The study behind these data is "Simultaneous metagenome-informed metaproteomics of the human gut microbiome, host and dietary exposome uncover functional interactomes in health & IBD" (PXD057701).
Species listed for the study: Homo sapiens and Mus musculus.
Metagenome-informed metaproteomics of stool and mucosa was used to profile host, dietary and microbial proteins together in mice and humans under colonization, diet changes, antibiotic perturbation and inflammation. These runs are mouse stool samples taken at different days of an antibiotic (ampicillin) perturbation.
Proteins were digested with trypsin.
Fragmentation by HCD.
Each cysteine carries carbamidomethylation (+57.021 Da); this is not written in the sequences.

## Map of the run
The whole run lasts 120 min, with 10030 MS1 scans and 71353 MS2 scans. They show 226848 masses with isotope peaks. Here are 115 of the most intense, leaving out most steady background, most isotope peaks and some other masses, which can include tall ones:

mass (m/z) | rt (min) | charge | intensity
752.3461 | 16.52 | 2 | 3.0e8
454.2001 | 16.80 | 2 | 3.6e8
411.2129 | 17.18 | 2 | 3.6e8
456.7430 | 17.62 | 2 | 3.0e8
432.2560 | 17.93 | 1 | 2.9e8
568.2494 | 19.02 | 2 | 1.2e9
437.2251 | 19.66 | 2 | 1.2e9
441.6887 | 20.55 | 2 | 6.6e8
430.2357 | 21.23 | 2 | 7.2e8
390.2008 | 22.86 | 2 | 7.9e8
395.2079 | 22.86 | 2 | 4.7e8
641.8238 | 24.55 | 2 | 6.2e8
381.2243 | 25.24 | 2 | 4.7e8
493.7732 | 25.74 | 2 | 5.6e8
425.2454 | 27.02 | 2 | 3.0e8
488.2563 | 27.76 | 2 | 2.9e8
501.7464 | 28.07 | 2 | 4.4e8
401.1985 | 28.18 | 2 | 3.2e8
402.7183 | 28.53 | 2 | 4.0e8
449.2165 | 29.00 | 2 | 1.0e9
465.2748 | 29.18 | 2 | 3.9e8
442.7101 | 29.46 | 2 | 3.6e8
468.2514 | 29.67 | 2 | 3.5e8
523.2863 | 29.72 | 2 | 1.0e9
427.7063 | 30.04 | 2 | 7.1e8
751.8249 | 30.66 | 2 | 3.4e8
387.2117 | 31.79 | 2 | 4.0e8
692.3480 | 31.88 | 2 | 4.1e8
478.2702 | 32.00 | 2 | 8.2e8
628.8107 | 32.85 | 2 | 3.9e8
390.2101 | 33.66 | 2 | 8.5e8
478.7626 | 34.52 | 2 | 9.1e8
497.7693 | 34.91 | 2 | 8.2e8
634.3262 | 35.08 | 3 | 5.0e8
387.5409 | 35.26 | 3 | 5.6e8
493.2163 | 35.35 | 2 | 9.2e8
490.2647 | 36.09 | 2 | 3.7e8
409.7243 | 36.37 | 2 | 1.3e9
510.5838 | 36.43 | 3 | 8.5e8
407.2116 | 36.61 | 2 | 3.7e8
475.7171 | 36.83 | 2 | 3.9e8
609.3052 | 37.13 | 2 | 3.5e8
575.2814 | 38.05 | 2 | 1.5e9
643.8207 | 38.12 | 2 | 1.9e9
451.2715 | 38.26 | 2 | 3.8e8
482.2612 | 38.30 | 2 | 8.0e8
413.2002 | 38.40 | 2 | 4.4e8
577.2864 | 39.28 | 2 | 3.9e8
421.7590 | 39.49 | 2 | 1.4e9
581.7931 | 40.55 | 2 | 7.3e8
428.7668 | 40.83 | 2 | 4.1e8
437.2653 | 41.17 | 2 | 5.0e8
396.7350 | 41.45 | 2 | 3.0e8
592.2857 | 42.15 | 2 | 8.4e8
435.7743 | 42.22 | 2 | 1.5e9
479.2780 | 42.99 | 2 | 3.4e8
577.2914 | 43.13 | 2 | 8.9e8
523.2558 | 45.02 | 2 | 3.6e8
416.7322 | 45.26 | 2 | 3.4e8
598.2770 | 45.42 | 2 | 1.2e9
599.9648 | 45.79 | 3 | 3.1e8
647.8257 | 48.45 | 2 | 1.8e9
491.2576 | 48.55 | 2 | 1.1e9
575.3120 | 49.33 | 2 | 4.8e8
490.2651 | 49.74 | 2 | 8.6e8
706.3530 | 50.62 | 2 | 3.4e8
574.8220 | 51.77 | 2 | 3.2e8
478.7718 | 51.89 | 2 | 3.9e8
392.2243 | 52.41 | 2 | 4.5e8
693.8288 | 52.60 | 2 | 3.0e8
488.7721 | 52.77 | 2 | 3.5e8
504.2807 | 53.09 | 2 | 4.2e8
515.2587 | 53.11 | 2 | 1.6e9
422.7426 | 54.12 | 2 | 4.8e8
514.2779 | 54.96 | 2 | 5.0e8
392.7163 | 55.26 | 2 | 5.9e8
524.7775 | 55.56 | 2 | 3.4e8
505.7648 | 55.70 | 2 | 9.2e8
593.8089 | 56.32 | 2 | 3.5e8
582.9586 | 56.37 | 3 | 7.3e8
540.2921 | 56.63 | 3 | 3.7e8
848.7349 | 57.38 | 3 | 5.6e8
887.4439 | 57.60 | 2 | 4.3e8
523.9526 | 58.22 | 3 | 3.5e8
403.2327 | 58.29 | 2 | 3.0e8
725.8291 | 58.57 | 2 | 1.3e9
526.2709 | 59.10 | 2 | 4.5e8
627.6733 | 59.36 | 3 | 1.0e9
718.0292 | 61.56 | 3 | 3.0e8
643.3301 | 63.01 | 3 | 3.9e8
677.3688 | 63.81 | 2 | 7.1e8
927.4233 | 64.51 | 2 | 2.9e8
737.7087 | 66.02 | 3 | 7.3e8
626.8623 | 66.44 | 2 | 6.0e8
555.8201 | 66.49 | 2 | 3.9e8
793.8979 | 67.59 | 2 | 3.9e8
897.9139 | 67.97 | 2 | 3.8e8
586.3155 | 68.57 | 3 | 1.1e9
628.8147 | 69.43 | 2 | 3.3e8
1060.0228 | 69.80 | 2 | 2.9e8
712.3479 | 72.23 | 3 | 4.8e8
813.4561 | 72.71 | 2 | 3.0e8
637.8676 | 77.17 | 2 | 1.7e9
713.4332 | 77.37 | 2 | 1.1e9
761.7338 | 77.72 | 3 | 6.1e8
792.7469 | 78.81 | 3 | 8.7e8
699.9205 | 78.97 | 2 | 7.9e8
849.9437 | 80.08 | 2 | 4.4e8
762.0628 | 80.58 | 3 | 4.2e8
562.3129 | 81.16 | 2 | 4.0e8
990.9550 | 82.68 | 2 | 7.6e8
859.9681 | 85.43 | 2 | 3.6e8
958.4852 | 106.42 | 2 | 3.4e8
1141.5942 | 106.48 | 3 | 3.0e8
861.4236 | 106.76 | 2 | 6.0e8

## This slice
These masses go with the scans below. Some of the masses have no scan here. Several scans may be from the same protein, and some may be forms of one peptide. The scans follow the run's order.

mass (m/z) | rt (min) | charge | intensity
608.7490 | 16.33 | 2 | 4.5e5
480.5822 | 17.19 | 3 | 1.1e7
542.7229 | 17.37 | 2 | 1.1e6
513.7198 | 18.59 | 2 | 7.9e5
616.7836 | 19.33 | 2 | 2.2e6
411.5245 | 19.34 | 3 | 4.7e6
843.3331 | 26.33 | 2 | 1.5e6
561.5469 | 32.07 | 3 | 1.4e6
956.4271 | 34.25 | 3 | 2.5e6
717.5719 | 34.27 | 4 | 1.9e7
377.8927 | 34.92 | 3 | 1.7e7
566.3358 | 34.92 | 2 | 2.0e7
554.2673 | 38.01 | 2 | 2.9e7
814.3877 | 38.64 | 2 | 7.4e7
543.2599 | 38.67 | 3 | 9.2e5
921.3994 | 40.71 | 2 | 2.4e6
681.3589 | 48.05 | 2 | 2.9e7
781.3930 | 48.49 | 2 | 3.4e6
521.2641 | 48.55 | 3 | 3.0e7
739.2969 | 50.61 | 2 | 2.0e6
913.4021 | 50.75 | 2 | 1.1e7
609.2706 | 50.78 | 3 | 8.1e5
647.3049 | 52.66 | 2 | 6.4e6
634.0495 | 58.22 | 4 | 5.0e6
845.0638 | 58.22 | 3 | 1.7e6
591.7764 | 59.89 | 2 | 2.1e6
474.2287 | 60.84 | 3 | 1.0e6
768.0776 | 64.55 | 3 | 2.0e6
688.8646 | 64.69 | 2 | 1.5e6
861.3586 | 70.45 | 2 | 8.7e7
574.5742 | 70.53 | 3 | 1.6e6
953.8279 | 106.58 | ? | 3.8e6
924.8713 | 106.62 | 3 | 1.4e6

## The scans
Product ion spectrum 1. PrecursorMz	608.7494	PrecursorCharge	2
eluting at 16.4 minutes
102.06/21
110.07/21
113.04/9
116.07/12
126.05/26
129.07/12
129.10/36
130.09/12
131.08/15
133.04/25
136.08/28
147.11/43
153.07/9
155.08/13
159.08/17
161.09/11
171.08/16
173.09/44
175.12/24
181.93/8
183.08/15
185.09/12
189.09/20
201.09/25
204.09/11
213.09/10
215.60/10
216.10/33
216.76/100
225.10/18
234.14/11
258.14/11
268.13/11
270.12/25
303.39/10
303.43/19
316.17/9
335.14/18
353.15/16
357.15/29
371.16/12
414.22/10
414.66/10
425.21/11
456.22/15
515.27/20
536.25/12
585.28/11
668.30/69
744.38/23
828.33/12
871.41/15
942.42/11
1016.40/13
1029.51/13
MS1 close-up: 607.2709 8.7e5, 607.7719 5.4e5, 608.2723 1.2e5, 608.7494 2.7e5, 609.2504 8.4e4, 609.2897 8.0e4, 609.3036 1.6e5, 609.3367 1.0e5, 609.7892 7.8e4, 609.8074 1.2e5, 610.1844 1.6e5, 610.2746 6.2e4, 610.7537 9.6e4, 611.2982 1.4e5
Candidate peptides:
1) EASTCPDVSHN | near certain, 99%
From: Mucin-2 (Muc2, Q80Z19, Mus musculus)
Peak annotations: a1 at 102.06 | imm H at 110.07 | imm C(cam) at 133.04 | a2 at 173.09 | b2-H2O at 183.08 | b2 at 201.09 | y2 at 270.12 | y3 at 357.15 | b4-H2O at 371.16 | y7^2 at 414.66 | y4 at 456.22 | y6 at 668.30 | y7 at 828.33 | y9 at 1016.40

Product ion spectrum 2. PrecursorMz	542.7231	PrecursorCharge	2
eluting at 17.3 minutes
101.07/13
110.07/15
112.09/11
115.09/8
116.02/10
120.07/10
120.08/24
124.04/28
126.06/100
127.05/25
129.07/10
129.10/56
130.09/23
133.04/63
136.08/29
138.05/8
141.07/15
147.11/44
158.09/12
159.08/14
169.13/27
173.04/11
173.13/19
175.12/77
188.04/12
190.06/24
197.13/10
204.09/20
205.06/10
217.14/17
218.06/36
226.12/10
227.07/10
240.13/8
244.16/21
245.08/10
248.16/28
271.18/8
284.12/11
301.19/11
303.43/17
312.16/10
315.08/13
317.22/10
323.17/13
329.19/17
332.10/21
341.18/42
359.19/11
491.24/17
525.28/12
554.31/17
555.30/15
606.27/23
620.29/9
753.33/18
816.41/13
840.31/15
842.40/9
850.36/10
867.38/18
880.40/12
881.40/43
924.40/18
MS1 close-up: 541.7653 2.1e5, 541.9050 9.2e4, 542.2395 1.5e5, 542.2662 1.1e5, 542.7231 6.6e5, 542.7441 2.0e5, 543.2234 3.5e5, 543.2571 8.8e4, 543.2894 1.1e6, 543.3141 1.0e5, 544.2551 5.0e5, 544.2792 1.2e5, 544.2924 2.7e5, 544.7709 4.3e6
Candidate peptides:
1) CGNFDDQTK | near certain, 99%
From: Mucin-2 (Muc2, Q80Z19, Mus musculus)
Peak annotations: imm Q at 101.07 | imm F at 120.08 | y1-H2O at 129.10 | y1-NH3 at 130.09 | a1 at 133.04 | y1 at 147.11 | a2 at 190.06 | b2 at 218.06 | y2 at 248.16 | b3-NH3 at 315.08 | b3 at 332.10 | y3-NH3 at 359.19 | y4 at 491.24 | y5 at 606.27 | y6 at 753.33 | y7-NH3 at 850.36 | y7 at 867.38 | y8 at 924.40

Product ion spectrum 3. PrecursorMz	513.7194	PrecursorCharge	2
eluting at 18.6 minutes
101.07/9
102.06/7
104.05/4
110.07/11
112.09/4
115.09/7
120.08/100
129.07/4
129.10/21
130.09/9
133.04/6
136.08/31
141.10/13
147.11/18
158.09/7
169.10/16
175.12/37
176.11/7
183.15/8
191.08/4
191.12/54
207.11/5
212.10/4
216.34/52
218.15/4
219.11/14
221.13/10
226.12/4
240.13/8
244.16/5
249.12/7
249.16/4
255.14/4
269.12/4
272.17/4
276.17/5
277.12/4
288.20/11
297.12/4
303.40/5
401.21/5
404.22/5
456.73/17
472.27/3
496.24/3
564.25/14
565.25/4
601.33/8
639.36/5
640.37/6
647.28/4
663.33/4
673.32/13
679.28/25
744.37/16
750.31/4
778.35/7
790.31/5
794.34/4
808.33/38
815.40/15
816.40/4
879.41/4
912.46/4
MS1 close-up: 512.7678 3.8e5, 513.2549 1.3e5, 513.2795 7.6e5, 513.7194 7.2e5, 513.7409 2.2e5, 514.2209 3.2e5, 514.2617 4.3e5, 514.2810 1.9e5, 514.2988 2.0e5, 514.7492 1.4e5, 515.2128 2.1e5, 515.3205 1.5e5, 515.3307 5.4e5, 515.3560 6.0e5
Candidate peptides:
1) AFEDCQTR | near certain, 99%
From: Mucin-2 (Muc2, Q80Z19, Mus musculus)
Peak annotations: imm Q at 101.07 | imm E at 102.06 | imm R-NH3 at 112.09 | imm F at 120.08 | imm C(cam) at 133.04 | y1-NH3 at 158.09 | y1 at 175.12 | a2 at 191.12 | b2 at 219.11 | int. FE-CO at 249.12 | y2 at 276.17 | int. FE at 277.12 | y3 at 404.22 | y4 at 564.25 | y5 at 679.28 | y6-H2O at 790.31 | y6 at 808.33

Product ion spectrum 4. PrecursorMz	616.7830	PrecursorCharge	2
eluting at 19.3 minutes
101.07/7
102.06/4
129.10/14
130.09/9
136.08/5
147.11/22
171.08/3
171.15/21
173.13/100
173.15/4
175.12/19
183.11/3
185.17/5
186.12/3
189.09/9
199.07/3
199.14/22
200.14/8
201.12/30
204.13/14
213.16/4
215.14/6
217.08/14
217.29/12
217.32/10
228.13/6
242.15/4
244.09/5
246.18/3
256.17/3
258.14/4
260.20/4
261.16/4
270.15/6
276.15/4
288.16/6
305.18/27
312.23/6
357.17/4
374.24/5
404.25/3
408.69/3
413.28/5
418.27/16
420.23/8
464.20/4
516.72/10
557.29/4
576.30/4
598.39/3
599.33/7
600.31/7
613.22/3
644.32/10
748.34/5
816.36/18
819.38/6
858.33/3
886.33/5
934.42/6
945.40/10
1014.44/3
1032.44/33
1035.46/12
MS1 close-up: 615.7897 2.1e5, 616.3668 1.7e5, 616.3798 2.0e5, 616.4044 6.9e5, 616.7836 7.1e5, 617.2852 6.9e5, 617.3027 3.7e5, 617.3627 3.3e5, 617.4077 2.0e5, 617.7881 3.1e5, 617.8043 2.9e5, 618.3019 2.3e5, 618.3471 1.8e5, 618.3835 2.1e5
Candidate peptides:
1) SLSEGDSHCLK | near certain, 99%
From: Mucin-2 (Muc2, Q80Z19, Mus musculus)
Peak annotations: imm E at 102.06 | y1-H2O at 129.10 | y1-NH3 at 130.09 | y1 at 147.11 | a2 at 173.13 | b2-H2O at 183.11 | int. SE-CO at 189.09 | int. SE-H2O at 199.07 | b2 at 201.12 | int. SE at 217.08 | y2 at 260.20 | b3-H2O at 270.15 | b3 at 288.16 | y7^2 at 408.69 | y3 at 420.23 | y8-H2O^2 at 464.20 | y9^2 at 516.72 | y4 at 557.29 | y5 at 644.32 | y7 at 816.36 | y8 at 945.40 | y9-H2O at 1014.44 | y9 at 1032.44

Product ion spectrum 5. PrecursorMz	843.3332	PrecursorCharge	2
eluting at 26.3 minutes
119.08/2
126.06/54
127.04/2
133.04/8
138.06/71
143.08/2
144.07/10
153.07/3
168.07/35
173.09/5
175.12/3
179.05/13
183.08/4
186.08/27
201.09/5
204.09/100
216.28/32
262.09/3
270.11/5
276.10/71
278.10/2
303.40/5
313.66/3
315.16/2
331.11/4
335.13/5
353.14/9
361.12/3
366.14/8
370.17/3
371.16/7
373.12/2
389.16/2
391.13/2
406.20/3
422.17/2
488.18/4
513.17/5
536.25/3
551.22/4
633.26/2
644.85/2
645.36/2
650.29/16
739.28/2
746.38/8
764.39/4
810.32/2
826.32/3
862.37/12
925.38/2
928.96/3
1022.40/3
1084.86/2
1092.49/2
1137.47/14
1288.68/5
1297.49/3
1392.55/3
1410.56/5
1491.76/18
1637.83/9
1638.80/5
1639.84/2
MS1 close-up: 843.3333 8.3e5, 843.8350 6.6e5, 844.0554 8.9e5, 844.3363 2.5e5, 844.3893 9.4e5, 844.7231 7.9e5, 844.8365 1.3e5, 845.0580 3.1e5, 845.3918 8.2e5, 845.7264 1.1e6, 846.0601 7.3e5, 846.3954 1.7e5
Compared with scan 1, this peptide measures about 469.17 Da heavier. The peaks in common include that scan's b2. Shifted by that mass: scan 1's y2 to 739.28 (y6 here), y4 to 925.38 (y8 here), y6 to 1137.47 (y10 here), y7 to 1297.49 (y11 here).
Candidate peptides:
1) EASTCPDVSHNPDPC | near certain, 99%
From: Mucin-2 (Muc2, Q80Z19, Mus musculus)
Peak annotations: imm C(cam) at 133.04 | a2 at 173.09 | y1 at 179.05 | b2-H2O at 183.08 | b2 at 201.09 | b3-H2O at 270.11 | y2 at 276.10 | b4-H2O at 371.16 | y3-H2O at 373.12 | b4 at 389.16 | y3 at 391.13 | y4 at 488.18 | int. PDVSH at 536.25 | int. PDVSHN at 650.29 | y6 at 739.28 | y8 at 925.38 | y9-H2O at 1022.40 | y10 at 1137.47 | y11 at 1297.49 | b13-H2O at 1392.55 | b13 at 1410.56

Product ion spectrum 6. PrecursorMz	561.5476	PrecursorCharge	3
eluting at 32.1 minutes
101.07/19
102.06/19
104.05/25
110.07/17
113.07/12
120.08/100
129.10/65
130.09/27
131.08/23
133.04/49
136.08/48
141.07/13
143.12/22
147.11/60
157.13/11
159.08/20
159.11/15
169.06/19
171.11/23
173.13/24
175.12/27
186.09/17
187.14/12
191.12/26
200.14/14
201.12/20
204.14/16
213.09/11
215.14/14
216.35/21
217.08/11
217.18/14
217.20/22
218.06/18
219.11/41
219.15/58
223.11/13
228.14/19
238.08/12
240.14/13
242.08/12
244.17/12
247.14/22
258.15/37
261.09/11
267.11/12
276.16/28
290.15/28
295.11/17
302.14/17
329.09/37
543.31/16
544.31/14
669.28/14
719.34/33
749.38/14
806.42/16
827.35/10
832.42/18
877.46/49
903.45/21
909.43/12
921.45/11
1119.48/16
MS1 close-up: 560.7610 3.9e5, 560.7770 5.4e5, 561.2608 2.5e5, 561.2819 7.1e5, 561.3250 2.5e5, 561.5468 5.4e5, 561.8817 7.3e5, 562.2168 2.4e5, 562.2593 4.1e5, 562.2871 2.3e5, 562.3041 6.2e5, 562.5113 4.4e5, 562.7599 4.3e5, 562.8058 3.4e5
Candidate peptides:
1) EGCGCPDHTFMDEK | very likely, 85%
From: Mucin-2 (Muc2, Q80Z19, Mus musculus)
Peak annotations: a1 at 102.06 | imm M at 104.05 | imm H at 110.07 | imm F at 120.08 | y1-H2O at 129.10 | y1-NH3 at 130.09 | imm C(cam) at 133.04 | y1 at 147.11 | a2 at 159.08 | b2-H2O at 169.06 | y2-H2O at 258.15 | y2 at 276.16 | b3-H2O at 329.09 | y5 at 669.28 | y9 at 1119.48

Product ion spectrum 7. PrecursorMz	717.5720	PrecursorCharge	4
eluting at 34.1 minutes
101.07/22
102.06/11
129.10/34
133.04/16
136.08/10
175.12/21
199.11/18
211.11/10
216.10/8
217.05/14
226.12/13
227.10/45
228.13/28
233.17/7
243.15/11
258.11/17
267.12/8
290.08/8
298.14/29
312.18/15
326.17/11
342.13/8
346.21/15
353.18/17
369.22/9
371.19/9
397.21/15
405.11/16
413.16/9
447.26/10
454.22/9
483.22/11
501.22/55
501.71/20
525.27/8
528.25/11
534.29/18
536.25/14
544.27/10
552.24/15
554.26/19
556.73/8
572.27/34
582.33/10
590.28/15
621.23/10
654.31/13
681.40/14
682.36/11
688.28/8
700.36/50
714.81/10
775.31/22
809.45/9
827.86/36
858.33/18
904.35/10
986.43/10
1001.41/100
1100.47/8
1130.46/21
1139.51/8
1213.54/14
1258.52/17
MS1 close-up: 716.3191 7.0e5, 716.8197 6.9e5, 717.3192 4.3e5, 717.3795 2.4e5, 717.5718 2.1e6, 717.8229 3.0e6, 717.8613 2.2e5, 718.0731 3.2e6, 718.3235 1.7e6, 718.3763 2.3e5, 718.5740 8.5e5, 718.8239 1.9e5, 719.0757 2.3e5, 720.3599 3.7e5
Candidate peptides:
1) INKPEVQCEDPEAVQEPESCSEHR | near certain, 99%
From: Mucin-2 (Muc2, Q80Z19, Mus musculus)
Peak annotations: imm Q at 101.07 | imm E at 102.06 | imm C(cam) at 133.04 | y1 at 175.12 | b2-NH3 at 211.11 | b2 at 228.13 | int. PEA at 298.14 | y2 at 312.18 | int. PEV at 326.17 | int. EDP at 342.13 | int. PEAV at 397.21 | int. CED at 405.11 | int. DPEA at 413.16 | int. PEAVQ at 525.27 | y4 at 528.25 | y14^3 at 552.24 | y9-H2O^2 at 556.73 | b5 at 582.33 | int. PEAVQE at 654.31 | b6 at 681.40 | y5 at 688.28 | y12^2 at 714.81 | y6 at 775.31 | b7 at 809.45 | y14^2 at 827.86 | y7 at 904.35 | y8 at 1001.41 | y9 at 1130.46 | b10 at 1213.54 | y10 at 1258.52

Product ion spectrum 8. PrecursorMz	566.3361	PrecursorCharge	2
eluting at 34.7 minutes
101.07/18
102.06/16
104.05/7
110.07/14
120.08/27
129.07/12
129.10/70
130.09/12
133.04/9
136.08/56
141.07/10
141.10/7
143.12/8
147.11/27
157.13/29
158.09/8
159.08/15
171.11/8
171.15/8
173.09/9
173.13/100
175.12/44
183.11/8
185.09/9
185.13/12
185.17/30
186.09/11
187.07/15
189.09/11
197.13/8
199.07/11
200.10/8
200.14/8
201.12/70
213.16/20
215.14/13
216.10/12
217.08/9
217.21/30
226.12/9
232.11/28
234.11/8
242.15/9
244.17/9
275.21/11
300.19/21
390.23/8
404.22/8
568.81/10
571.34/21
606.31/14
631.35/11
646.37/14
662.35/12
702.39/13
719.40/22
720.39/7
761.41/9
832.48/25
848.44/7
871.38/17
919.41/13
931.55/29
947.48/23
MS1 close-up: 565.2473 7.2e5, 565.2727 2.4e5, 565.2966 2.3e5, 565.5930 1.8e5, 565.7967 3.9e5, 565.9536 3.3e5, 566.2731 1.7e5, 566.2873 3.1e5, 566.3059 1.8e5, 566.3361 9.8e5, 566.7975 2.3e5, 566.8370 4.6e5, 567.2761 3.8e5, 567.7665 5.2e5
Candidate peptides:
1) TVVLLTDDKK | near certain, 99%
From: Mucin-2 (Muc2, Q80Z19, Mus musculus)
Peak annotations: y1-H2O at 129.10 | y1-NH3 at 130.09 | y1 at 147.11 | a2 at 173.13 | b2-H2O at 183.11 | b2 at 201.12 | y2 at 275.21 | b3 at 300.19 | y3 at 390.23 | y5 at 606.31 | y6 at 719.40 | y7 at 832.48 | y8 at 931.55

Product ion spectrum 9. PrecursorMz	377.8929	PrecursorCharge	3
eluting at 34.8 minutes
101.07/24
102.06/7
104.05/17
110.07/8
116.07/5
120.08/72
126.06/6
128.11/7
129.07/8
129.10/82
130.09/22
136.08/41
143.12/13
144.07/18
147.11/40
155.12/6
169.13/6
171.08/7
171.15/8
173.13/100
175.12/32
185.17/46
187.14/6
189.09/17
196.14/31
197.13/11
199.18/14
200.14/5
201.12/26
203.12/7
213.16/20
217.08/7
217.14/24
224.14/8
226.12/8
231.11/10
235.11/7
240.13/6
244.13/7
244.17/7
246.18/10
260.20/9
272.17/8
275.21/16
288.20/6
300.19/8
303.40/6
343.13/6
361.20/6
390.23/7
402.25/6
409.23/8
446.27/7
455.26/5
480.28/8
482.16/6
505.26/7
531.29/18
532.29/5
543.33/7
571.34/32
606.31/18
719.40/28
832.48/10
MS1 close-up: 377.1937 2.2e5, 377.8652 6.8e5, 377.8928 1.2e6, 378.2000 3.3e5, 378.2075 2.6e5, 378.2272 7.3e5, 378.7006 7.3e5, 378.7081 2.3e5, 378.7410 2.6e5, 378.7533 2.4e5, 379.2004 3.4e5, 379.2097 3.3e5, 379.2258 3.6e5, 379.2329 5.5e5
Same neutral mass as scan 8, at another charge and at about the same time. The peaks in common include scan 8's b2, b3, y1, y2, y3, y5, y6 and y7.
Candidate peptides:
1) TVVLLTDDKK | near certain, 99%
From: Mucin-2 (Muc2, Q80Z19, Mus musculus)
Peak annotations: y1-H2O at 129.10 | y1-NH3 at 130.09 | y1 at 147.11 | a2 at 173.13 | b2 at 201.12 | y4-H2O^2 at 244.13 | y2 at 275.21 | b3 at 300.19 | y3 at 390.23 | y4 at 505.26 | y5 at 606.31 | y6 at 719.40 | y7 at 832.48

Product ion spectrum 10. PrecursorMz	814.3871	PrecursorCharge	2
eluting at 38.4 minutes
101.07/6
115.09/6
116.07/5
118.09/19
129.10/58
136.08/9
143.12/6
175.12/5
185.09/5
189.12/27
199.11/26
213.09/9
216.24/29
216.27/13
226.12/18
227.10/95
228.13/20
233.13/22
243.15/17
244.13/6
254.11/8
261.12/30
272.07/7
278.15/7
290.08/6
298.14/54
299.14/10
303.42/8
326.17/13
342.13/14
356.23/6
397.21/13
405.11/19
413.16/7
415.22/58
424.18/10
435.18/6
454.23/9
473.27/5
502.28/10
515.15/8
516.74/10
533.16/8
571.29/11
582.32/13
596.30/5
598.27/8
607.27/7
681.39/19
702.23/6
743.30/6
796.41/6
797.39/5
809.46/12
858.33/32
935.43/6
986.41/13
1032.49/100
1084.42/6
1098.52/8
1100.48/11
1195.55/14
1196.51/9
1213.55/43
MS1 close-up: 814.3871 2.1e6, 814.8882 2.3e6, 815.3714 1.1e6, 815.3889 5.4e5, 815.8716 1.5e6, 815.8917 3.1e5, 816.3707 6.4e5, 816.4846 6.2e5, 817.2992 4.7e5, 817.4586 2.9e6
Against scan 7, the neutral mass is about 1239.50 Da lighter. Shared peaks include scan 7's b2, b5, b6, b7 and b10.
Candidate peptides:
1) INKPEVQCEDPEAV | near certain, 99%
From: Mucin-2 (Muc2, Q80Z19, Mus musculus)
Peak annotations: imm Q at 101.07 | y1 at 118.09 | y2 at 189.12 | b2 at 228.13 | int. PEA at 298.14 | int. PEV at 326.17 | int. EDP at 342.13 | b3 at 356.23 | y4-H2O at 397.21 | int. CED at 405.11 | int. DPEA at 413.16 | y4 at 415.22 | int. PEVQ at 454.23 | int. QCED at 533.16 | b5 at 582.32 | b10-H2O^2 at 598.27 | b10^2 at 607.27 | b6 at 681.39 | int. PEVQCE at 743.30 | b7 at 809.46 | b9 at 1098.52 | b10-H2O at 1195.55 | b10-NH3 at 1196.51 | b10 at 1213.55

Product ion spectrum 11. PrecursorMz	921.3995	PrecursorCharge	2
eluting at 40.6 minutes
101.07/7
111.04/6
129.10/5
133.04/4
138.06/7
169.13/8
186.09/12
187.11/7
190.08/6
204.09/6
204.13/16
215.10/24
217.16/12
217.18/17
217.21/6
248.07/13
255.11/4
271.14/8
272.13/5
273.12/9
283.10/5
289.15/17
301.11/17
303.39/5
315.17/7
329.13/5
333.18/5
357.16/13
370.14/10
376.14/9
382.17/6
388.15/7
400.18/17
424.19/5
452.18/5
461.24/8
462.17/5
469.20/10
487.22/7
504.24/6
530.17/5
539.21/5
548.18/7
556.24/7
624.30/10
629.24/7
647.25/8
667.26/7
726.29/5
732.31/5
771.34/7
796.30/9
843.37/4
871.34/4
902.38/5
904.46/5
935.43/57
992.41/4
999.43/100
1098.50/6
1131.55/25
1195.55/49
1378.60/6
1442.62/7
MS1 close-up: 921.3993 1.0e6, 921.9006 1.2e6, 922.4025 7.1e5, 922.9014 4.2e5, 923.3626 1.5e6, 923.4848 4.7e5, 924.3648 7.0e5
Candidate peptides:
1) VDGQSCPVPMM[+15.9949]YQEGK | very likely, 95%
From: Antithrombin-III (Serpinc1, P32261, Mus musculus)
Peak annotations: imm Q at 101.07 | y1-H2O at 129.10 | imm C(cam) at 133.04 | int. GQ at 186.09 | a2 at 187.11 | y2 at 204.13 | b2 at 215.10 | int. SC at 248.07 | int. GQS-H2O at 255.11 | b3 at 272.13 | int. GQS at 273.12 | int. DGQ at 301.11 | y3-H2O at 315.17 | y3 at 333.18 | int. CPV at 357.16 | int. PMM[+15.9949] at 376.14 | b4-H2O at 382.17 | int. DGQS at 388.15 | b4 at 400.18 | y4 at 461.24 | b5-H2O at 469.20 | b5 at 487.22 | y5 at 624.30 | b6-H2O at 629.24 | b6 at 647.25 | b7-H2O at 726.29 | y6 at 771.34 | int. PMM[+15.9949]YQE at 796.30 | b8 at 843.37 | y7 at 902.38 | y8-CH4SO at 935.43 | y8 at 999.43 | y9 at 1098.50 | y10-CH4SO at 1131.55 | y10 at 1195.55 | y12 at 1442.62

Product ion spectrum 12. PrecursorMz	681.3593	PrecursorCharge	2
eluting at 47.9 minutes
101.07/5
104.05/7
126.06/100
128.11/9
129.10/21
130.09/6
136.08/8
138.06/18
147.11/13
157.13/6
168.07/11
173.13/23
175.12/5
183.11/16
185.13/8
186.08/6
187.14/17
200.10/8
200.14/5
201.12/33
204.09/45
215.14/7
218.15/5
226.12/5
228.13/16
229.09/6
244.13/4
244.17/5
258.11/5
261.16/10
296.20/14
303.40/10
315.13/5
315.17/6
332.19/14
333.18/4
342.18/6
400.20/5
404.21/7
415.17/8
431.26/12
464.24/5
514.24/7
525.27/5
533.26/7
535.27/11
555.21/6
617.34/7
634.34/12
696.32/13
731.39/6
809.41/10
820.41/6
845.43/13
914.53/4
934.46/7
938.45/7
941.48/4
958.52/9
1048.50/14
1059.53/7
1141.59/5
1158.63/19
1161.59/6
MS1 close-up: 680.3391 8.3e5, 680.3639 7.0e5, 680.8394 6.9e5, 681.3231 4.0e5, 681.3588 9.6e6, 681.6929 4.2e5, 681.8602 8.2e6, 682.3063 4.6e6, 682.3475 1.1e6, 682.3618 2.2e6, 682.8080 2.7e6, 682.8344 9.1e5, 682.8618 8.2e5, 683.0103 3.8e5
Candidate peptides:
1) VTINN[+203.0794]WVANK | toss-up, 50%
2) VTIN[+203.0794]NWVANK | long shot, 25%
3) VTINNWVAN[+203.0794]K | long shot, 5%
The site of the modification is ambiguous.
From: Antithrombin-III (Serpinc1, P32261, Mus musculus), if the peptide is right
Peak annotations, taking the likeliest candidate: y1-H2O at 129.10 | y1-NH3 at 130.09 | y1 at 147.11 | a2 at 173.13 | b2-H2O at 183.11 | b2 at 201.12 | y2-NH3 at 244.13 | y2 at 261.16 | b3-H2O at 296.20 | y3-NH3 at 315.17 | y3 at 332.19 | y4 at 431.26 | y5 at 617.34 | y6 at 934.46 | y7 at 1048.50 | y8 at 1161.59

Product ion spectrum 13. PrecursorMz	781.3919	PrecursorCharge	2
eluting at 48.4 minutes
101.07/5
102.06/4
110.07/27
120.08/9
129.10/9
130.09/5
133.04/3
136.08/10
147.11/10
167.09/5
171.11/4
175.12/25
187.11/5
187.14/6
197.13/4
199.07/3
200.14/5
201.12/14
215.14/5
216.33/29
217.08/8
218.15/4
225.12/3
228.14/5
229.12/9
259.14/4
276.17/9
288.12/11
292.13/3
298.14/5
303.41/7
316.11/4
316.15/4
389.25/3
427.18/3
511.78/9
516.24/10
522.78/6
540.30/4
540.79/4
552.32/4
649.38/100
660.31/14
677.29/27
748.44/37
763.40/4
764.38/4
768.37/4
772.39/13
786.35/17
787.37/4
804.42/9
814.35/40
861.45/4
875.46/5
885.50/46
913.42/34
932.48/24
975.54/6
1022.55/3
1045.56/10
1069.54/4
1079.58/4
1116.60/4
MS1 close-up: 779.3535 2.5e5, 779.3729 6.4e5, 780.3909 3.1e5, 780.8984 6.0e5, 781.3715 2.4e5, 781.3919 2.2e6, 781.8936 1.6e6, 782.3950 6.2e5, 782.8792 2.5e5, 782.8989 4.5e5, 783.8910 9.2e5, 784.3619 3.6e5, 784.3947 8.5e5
Candidate peptides:
1) [-17.0265]-QLEEGHHVPYITR | near certain, 99%
From: Mucin-2 (Muc2, Q80Z19, Mus musculus)
Peak annotations: imm Q at 101.07 | imm E at 102.06 | imm H at 110.07 | imm Y at 136.08 | y1 at 175.12 | int. IT-CO at 187.14 | a2 at 197.13 | int. IT at 215.14 | b2 at 225.12 | y2-NH3 at 259.14 | y2 at 276.17 | int. EEG at 316.11 | y3 at 389.25 | y8^2 at 511.78 | y4 at 552.32 | y5 at 649.38 | b6 at 677.29 | y6 at 748.44 | prec-H2O^2 at 772.39 | a7 at 786.35 | b7 at 814.35 | y7 at 885.50 | b8 at 913.42 | y8 at 1022.55 | y9 at 1079.58

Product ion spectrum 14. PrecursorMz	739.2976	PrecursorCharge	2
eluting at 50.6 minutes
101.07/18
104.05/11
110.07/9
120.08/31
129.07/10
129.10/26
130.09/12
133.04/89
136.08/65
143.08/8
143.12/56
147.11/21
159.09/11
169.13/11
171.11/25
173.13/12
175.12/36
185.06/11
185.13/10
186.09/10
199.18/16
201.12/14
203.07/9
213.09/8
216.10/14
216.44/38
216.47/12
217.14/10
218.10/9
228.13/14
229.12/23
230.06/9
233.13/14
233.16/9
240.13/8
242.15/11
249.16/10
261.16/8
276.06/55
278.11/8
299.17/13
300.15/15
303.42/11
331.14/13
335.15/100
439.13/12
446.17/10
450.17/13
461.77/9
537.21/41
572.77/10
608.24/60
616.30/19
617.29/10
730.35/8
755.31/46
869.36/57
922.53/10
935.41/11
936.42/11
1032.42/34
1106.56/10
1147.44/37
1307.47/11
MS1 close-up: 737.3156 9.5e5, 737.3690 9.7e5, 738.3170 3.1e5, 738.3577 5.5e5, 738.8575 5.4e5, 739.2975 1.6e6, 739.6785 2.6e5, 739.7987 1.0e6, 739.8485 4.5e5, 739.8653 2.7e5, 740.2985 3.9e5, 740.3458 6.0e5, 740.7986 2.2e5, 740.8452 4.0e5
Candidate peptides:
1) GLCDYNFASDCR | near certain, 99%
From: Mucin-2 (Muc2, Q80Z19, Mus musculus)
Peak annotations: imm F at 120.08 | imm C(cam) at 133.04 | imm Y at 136.08 | a2 at 143.12 | b2 at 171.11 | y1 at 175.12 | int. SD-H2O at 185.06 | int. SD at 203.07 | int. CD at 276.06 | int. YN at 278.11 | b3 at 331.14 | y2 at 335.15 | int. CDY at 439.13 | b4 at 446.17 | y3 at 450.17 | y4 at 537.21 | y5 at 608.24 | y6 at 755.31 | y7 at 869.36 | y8 at 1032.42 | y9 at 1147.44 | y10 at 1307.47

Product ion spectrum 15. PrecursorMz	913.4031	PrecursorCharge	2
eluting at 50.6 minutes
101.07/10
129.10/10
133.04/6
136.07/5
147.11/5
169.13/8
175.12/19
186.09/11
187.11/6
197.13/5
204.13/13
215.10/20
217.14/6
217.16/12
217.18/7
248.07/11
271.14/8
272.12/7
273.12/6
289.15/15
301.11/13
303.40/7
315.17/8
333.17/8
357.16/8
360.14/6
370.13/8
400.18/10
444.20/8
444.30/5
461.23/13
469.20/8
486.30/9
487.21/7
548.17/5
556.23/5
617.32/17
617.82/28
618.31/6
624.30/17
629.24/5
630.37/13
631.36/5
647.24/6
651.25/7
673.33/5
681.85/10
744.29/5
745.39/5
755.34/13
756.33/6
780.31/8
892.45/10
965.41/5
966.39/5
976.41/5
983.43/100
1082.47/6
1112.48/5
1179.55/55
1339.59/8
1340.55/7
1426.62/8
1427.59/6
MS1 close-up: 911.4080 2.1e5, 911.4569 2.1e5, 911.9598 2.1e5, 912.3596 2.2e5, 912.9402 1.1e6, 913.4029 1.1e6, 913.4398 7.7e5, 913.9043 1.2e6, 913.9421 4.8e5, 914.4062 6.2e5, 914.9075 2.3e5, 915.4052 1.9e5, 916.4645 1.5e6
Compared with scan 11, this peptide measures about 15.99 Da lighter. Recurring here: scan 11's b3, b4, b5, b6, y2, y3, y4 and y5. Shifted by that mass: that scan's y6 to 755.34, y8 to 983.43, y10 to 1179.55, y12 to 1426.62.
Candidate peptides:
1) VDGQSCPVPMMYQEGK | near certain, 99%
From: Antithrombin-III (Serpinc1, P32261, Mus musculus)
Peak annotations: imm Q at 101.07 | y1-H2O at 129.10 | imm C(cam) at 133.04 | imm Y at 136.07 | y1 at 147.11 | int. PV-CO at 169.13 | int. GQ at 186.09 | a2 at 187.11 | int. PV at 197.13 | y2 at 204.13 | b2 at 215.10 | int. SC at 248.07 | b3 at 272.12 | int. GQS at 273.12 | int. DGQ at 301.11 | y3-H2O at 315.17 | y3 at 333.17 | int. CPV at 357.16 | b4 at 400.18 | y4 at 461.23 | b5-H2O at 469.20 | b5 at 487.21 | y5 at 624.30 | b6-H2O at 629.24 | b6 at 647.24 | b7 at 744.29 | y6 at 755.34 | int. PMMYQE at 780.31 | y8-H2O at 965.41 | y8-NH3 at 966.39 | y8 at 983.43 | y10 at 1179.55 | y11 at 1339.59 | y12 at 1426.62

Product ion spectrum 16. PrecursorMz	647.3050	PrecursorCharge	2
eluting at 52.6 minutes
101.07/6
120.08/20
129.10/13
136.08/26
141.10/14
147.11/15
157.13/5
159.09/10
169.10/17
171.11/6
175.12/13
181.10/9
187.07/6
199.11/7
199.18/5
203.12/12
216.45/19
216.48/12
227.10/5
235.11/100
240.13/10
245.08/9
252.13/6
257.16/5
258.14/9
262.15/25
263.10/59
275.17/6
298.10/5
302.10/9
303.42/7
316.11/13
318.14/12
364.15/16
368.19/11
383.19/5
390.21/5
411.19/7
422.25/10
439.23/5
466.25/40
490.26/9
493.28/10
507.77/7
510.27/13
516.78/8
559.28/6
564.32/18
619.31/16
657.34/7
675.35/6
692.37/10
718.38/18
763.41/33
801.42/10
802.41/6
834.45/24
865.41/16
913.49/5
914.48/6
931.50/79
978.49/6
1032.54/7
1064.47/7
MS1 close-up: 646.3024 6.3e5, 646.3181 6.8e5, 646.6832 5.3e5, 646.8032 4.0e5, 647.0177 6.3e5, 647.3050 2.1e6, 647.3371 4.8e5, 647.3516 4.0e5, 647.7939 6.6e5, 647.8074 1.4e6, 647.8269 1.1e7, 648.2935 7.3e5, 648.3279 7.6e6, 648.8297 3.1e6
Candidate peptides:
1) EDALM[+15.9949]VELDSR | very likely, 90%
From: Mucin-2 (Muc2, Q80Z19, Mus musculus)
Peak annotations: y1 at 175.12 | b2 at 245.08 | y2 at 262.15 | b3-H2O at 298.10 | b3 at 316.11 | b4-H2O at 411.19 | y4 at 490.26 | y5 at 619.31 | y6 at 718.38 | y7 at 865.41 | y8 at 978.49
Probably co-isolated: DFTPAAQAAFQK (2+, m/z 647.83): y1 at 147.11 | b2 at 263.10 | y2 at 275.17 | b3 at 364.15 | y4 at 493.28 | y5 at 564.32 | y6 at 692.37 | y7 at 763.41 | y8 at 834.45 | y9 at 931.50 | y10 at 1032.54

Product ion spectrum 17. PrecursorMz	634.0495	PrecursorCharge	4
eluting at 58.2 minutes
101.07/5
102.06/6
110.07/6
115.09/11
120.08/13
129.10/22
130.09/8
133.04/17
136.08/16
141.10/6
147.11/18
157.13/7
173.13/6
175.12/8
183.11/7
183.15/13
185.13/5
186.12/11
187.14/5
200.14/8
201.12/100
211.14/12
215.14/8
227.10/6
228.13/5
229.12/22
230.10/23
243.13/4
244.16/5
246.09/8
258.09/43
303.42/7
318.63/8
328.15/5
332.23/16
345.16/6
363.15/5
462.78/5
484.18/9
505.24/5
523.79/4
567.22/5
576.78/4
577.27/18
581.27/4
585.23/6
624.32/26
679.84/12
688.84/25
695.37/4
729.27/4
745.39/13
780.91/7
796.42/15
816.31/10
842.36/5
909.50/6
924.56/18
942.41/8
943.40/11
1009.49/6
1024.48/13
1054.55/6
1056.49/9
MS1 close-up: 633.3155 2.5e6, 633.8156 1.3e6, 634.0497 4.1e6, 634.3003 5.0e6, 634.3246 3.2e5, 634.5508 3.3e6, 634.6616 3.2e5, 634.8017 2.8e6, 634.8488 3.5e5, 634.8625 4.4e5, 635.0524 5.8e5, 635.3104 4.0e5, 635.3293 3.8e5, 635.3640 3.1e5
Candidate peptides:
1) DLPCPETCALEGGSHITTFDGKK | near certain, 99%
From: Mucin-2 (Muc2, Q80Z19, Mus musculus)
Peak annotations: imm E at 102.06 | imm H at 110.07 | imm F at 120.08 | y1-H2O at 129.10 | y1-NH3 at 130.09 | imm C(cam) at 133.04 | y1 at 147.11 | int. AL-CO at 157.13 | int. LP-CO at 183.15 | int. AL at 185.13 | int. GK at 186.12 | int. IT-CO at 187.14 | a2 at 201.12 | int. LP at 211.14 | int. IT at 215.14 | int. PE at 227.10 | b2 at 229.12 | int. PC-CO at 230.10 | int. LE at 243.13 | int. PC at 258.09 | int. PET at 328.15 | y3 at 332.23 | int. CAL at 345.16 | int. PCPE at 484.18 | y9^2 at 523.79 | int. PCPET at 585.23 | y12^2 at 624.32 | y13-H2O^2 at 679.84 | y13^2 at 688.84 | y6 at 695.37 | y14^2 at 745.39 | y15^2 at 780.91 | y7 at 796.42 | y8 at 909.50 | y19^2 at 1024.48

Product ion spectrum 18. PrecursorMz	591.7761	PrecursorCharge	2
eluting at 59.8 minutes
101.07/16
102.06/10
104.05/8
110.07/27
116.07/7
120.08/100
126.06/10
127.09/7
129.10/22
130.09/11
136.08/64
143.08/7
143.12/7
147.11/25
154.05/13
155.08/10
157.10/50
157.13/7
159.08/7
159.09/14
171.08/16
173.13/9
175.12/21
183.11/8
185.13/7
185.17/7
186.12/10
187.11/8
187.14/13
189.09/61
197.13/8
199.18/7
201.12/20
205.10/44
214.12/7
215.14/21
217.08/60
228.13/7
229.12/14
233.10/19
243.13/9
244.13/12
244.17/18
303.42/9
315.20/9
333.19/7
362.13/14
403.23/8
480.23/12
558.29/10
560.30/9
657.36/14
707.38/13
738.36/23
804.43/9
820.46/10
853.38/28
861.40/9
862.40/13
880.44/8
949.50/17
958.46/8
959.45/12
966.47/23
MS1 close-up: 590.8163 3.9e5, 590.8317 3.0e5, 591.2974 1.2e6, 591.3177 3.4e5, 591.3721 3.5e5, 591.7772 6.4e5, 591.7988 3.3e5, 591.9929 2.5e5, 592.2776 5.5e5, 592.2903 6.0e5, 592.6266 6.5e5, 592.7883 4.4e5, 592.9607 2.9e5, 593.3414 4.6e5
Candidate peptides:
1) SELDFGNSWK | near certain, 99%
From: Mucin-2 (Muc2, Q80Z19, Mus musculus)
Peak annotations: imm E at 102.06 | imm F at 120.08 | y1-H2O at 129.10 | y1-NH3 at 130.09 | y1 at 147.11 | imm W at 159.09 | a2 at 189.09 | b2 at 217.08 | y2 at 333.19 | y6 at 738.36 | y7 at 853.38 | y8 at 966.47

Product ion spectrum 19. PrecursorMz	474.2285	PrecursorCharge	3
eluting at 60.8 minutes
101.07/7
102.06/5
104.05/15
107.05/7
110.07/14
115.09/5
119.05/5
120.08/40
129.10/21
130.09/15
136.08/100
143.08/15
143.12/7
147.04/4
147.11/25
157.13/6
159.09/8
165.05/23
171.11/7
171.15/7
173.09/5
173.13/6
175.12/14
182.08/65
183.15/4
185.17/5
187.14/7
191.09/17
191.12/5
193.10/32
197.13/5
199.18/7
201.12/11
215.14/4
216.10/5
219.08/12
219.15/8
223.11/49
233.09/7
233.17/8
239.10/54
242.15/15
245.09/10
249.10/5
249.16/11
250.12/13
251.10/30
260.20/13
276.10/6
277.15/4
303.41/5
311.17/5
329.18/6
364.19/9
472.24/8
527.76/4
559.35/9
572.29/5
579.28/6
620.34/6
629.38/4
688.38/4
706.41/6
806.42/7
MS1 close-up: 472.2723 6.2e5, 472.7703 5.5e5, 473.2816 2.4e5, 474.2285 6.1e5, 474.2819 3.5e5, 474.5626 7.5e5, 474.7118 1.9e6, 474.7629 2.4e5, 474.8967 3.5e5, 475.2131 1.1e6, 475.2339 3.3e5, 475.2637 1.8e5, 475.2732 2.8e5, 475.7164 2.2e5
Candidate peptides:
1) NYAEHWCSLLK | very likely, 95%
From: Mucin-2 (Muc2, Q80Z19, Mus musculus)
Peak annotations: imm E at 102.06 | imm H at 110.07 | y1-H2O at 129.10 | y1-NH3 at 130.09 | imm Y at 136.08 | y1 at 147.11 | imm W at 159.09 | y3^2 at 187.14 | a2 at 250.12 | y2 at 260.20 | y7^2 at 472.24 | y8-H2O^2 at 527.76 | y9^2 at 572.29 | y5 at 620.34 | y6 at 806.42

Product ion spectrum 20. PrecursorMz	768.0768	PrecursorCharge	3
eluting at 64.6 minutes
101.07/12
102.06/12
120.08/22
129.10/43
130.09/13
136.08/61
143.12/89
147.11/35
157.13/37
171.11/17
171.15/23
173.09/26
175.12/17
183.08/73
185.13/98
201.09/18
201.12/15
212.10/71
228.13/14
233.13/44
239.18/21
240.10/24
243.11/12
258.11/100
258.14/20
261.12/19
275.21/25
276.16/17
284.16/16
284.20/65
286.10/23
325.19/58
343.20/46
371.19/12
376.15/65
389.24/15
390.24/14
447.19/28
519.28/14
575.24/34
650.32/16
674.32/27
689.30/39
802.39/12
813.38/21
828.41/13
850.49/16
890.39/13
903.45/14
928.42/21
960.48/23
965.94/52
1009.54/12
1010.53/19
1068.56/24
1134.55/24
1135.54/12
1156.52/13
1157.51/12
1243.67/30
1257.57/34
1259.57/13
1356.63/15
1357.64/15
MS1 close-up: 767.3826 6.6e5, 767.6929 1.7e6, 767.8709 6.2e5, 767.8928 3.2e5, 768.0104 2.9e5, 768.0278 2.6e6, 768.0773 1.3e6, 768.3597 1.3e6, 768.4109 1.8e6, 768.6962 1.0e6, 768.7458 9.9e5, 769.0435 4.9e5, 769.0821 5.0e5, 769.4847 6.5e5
Candidate peptides:
1) LAVVNGAM[+15.9949]VSTPHYSSGLLIEK | very likely, 90%
From: Mucin-2 (Muc2, Q80Z19, Mus musculus)
Peak annotations: imm E at 102.06 | y1-H2O at 129.10 | y1-NH3 at 130.09 | imm Y at 136.08 | y1 at 147.11 | a2 at 157.13 | b2 at 185.13 | int. NGA at 243.11 | y2-H2O at 258.14 | y2 at 276.16 | b3 at 284.20 | y3 at 389.24 | y17^2 at 903.45 | y18^2 at 960.48 | y9 at 1009.54 | y11 at 1243.67
Probably co-isolated: EAGIPYDAQVTDIDYMEDKK (3+, m/z 767.69): b2 at 201.09 | b3 at 258.11 | y2 at 275.21 | b4 at 371.19 | y3 at 390.24 | y4 at 519.28 | y5 at 650.32 | y6 at 813.38 | y9 at 1156.52 | y10 at 1257.57 | y11 at 1356.63

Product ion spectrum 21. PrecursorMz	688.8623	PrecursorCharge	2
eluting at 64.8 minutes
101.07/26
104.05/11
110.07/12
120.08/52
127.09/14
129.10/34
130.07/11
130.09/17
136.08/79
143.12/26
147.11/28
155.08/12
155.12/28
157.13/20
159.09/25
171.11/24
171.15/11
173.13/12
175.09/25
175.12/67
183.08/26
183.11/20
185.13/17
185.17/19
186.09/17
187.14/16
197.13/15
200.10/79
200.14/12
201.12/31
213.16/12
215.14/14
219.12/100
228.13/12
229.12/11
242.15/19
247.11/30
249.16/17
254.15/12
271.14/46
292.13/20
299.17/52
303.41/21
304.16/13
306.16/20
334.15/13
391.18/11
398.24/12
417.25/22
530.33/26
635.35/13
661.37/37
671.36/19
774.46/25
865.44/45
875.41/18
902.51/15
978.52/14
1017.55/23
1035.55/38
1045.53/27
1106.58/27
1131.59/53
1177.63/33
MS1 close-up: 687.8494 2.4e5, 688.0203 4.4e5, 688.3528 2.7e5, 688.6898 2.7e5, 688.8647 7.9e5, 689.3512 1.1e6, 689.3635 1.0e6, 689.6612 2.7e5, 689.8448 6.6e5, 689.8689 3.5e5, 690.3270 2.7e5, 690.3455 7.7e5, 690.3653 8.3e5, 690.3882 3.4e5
Candidate peptides:
1) MLNDQLMLLER with an M+1 precursor | near certain, 99%
From: Aminopeptidase NAALADL1 (NAALADL1, Q9UQQ1, Homo sapiens)
Peak annotations: imm Q at 101.07 | imm M at 104.05 | y1 at 175.12 | y2 at 304.16 | y3 at 417.25 | y4 at 530.33 | y5 at 661.37 | y6 at 774.46 | y7 at 902.51 | y8 at 1017.55 | y9 at 1131.59

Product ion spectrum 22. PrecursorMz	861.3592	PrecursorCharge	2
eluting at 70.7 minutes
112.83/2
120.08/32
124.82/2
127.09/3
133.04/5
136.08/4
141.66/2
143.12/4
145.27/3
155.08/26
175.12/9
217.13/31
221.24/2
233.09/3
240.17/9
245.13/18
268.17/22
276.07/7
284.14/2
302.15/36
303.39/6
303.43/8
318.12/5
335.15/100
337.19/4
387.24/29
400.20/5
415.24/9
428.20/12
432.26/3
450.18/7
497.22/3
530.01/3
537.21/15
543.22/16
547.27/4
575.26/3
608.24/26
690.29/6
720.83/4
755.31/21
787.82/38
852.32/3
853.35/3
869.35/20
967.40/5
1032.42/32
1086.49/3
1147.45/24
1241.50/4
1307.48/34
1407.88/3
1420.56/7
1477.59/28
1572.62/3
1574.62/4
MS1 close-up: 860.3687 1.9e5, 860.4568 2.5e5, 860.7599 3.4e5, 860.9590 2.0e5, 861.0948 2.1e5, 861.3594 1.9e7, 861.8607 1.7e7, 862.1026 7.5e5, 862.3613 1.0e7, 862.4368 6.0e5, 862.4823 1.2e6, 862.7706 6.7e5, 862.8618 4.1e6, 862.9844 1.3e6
Against scan 14, the neutral mass is about 244.12 Da heavier. Shared peaks include that scan's y3, y4, y5, y6, y7, y8, y9 and y10. Shifted by that mass: scan 14's b2 to 415.24 (b4 here), b3 to 575.26 (b5 here), b4 to 690.29 (b6 here).
Candidate peptides:
1) FPGLCDYNFASDCR | near certain, 99%
From: Mucin-2 (Muc2, Q80Z19, Mus musculus)
Peak annotations: imm F at 120.08 | int. PG-CO at 127.09 | imm C(cam) at 133.04 | imm Y at 136.08 | int. PG at 155.08 | y1 at 175.12 | a2 at 217.13 | b2 at 245.13 | int. PGL at 268.17 | int. CD at 276.07 | b3-H2O at 284.14 | b3 at 302.15 | y2-NH3 at 318.12 | y2 at 335.15 | a4 at 387.24 | b4 at 415.24 | int. PGLC at 428.20 | y3 at 450.18 | y4 at 537.21 | int. PGLCD at 543.22 | a5 at 547.27 | b5 at 575.26 | y5 at 608.24 | b6 at 690.29 | y6 at 755.31 | y13^2 at 787.82 | y7-NH3 at 852.32 | y7 at 869.35 | b8 at 967.40 | y8 at 1032.42 | y9 at 1147.45 | y10 at 1307.48 | y11 at 1420.56 | y12 at 1477.59 | y13 at 1574.62

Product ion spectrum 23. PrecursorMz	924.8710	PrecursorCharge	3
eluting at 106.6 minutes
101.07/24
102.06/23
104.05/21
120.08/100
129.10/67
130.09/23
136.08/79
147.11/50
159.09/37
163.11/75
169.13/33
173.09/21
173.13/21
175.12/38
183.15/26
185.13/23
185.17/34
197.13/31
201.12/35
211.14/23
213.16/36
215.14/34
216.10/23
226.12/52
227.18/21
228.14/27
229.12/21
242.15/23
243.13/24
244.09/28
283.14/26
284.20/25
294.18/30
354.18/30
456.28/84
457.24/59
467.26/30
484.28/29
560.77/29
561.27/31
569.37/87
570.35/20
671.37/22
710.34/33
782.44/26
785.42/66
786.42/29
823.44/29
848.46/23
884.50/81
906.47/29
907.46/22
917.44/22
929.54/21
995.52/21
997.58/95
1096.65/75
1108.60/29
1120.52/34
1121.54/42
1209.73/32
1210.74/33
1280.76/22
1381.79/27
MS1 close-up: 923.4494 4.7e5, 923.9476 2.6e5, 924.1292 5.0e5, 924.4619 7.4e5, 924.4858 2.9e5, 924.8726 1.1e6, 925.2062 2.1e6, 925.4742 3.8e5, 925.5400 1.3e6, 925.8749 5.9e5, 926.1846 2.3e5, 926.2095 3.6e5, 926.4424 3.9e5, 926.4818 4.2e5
Candidate peptides:
1) IKDVIPQGAINELTALVLVNTIYFK | near certain, 99%
From: Antithrombin-III (Serpinc1, P32261, Mus musculus)
Peak annotations: imm Q at 101.07 | imm E at 102.06 | imm F at 120.08 | y1-H2O at 129.10 | y1-NH3 at 130.09 | imm Y at 136.08 | y1 at 147.11 | int. TA at 173.09 | int. IP-CO at 183.15 | int. AI at 185.13 | int. VI-CO at 185.17 | int. LT-H2O at 197.13 | int. IP at 211.14 | int. VI at 213.16 | int. LT at 215.14 | int. NT at 216.10 | int. PQ at 226.12 | int. IN at 228.14 | int. GAI at 242.15 | int. EL at 243.13 | int. NE at 244.09 | int. PQG at 283.14 | int. ALV at 284.20 | y2 at 294.18 | int. PQGA at 354.18 | b4 at 456.28 | y3 at 457.24 | b5 at 569.37 | y5 at 671.37 | b15^2 at 782.44 | y6 at 785.42 | y7 at 884.50 | y8 at 997.58 | y9 at 1096.65 | y10 at 1209.73 | y10 13C at 1210.74 | y11 at 1280.76 | y12 at 1381.79

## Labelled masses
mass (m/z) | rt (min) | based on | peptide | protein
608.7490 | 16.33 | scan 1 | EASTCPDVSHN | Muc2
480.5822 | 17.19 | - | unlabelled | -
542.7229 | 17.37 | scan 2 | CGNFDDQTK | Muc2
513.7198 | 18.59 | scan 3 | AFEDCQTR | Muc2
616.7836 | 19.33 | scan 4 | SLSEGDSHCLK | Muc2
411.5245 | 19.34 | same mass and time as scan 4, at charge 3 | SLSEGDSHCLK | Muc2
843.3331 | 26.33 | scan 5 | EASTCPDVSHNPDPC | Muc2
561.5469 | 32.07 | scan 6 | EGCGCPDHTFMDEK | Muc2
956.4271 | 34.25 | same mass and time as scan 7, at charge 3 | INKPEVQCEDPEAVQEPESCSEHR | Muc2
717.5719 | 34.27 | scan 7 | INKPEVQCEDPEAVQEPESCSEHR | Muc2
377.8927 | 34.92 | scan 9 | TVVLLTDDKK | Muc2
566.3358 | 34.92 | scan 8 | TVVLLTDDKK | Muc2
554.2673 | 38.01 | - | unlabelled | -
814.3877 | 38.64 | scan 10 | INKPEVQCEDPEAV | Muc2
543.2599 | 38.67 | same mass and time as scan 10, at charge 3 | INKPEVQCEDPEAV | Muc2
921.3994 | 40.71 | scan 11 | VDGQSCPVPMM[+15.9949]YQEGK | Serpinc1
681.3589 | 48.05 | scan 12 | VTINN[+203.0794]WVANK (only a guess) | Serpinc1, if the peptide is right
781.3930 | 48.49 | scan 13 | [-17.0265]-QLEEGHHVPYITR | Muc2
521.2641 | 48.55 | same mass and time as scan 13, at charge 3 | [-17.0265]-QLEEGHHVPYITR | Muc2
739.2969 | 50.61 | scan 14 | GLCDYNFASDCR | Muc2
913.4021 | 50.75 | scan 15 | VDGQSCPVPMMYQEGK | Serpinc1
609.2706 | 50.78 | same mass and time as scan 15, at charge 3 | VDGQSCPVPMMYQEGK | Serpinc1
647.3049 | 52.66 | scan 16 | EDALM[+15.9949]VELDSR | Muc2
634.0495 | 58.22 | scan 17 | DLPCPETCALEGGSHITTFDGKK | Muc2
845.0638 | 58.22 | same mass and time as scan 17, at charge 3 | DLPCPETCALEGGSHITTFDGKK | Muc2
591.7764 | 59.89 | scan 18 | SELDFGNSWK | Muc2
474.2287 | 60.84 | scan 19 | NYAEHWCSLLK | Muc2
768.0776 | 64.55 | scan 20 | LAVVNGAM[+15.9949]VSTPHYSSGLLIEK | Muc2
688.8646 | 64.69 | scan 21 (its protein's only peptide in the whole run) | MLNDQLMLLER with an M+1 precursor | NAALADL1 (rests on one peptide)
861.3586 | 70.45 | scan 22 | FPGLCDYNFASDCR | Muc2
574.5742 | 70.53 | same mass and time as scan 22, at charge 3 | FPGLCDYNFASDCR | Muc2
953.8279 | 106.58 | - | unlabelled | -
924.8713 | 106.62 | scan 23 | IKDVIPQGAINELTALVLVNTIYFK | Serpinc1

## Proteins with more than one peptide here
- Scans 1, 2, 3, 4, 5, 6, 7, 8, 9, 10, 13, 14, 16, 17, 18, 19, 20 and 22: 17 peptides of Mucin-2 (Muc2, Q80Z19, Mus musculus). These scans cover residues 52-65, 106-127, 147-157, 197-220, 231-238, 382-404, 444-453, 580-590, 678-688, 694-707, 938-950, 990-998 and 1011-1035 of its 4576 residues.
- Scans 11, 15 and 23: 2 peptides of Antithrombin-III (Serpinc1, P32261, Mus musculus). These scans cover residues 231-255 and 275-290 of its 465 residues. Scan 12 may belong here too.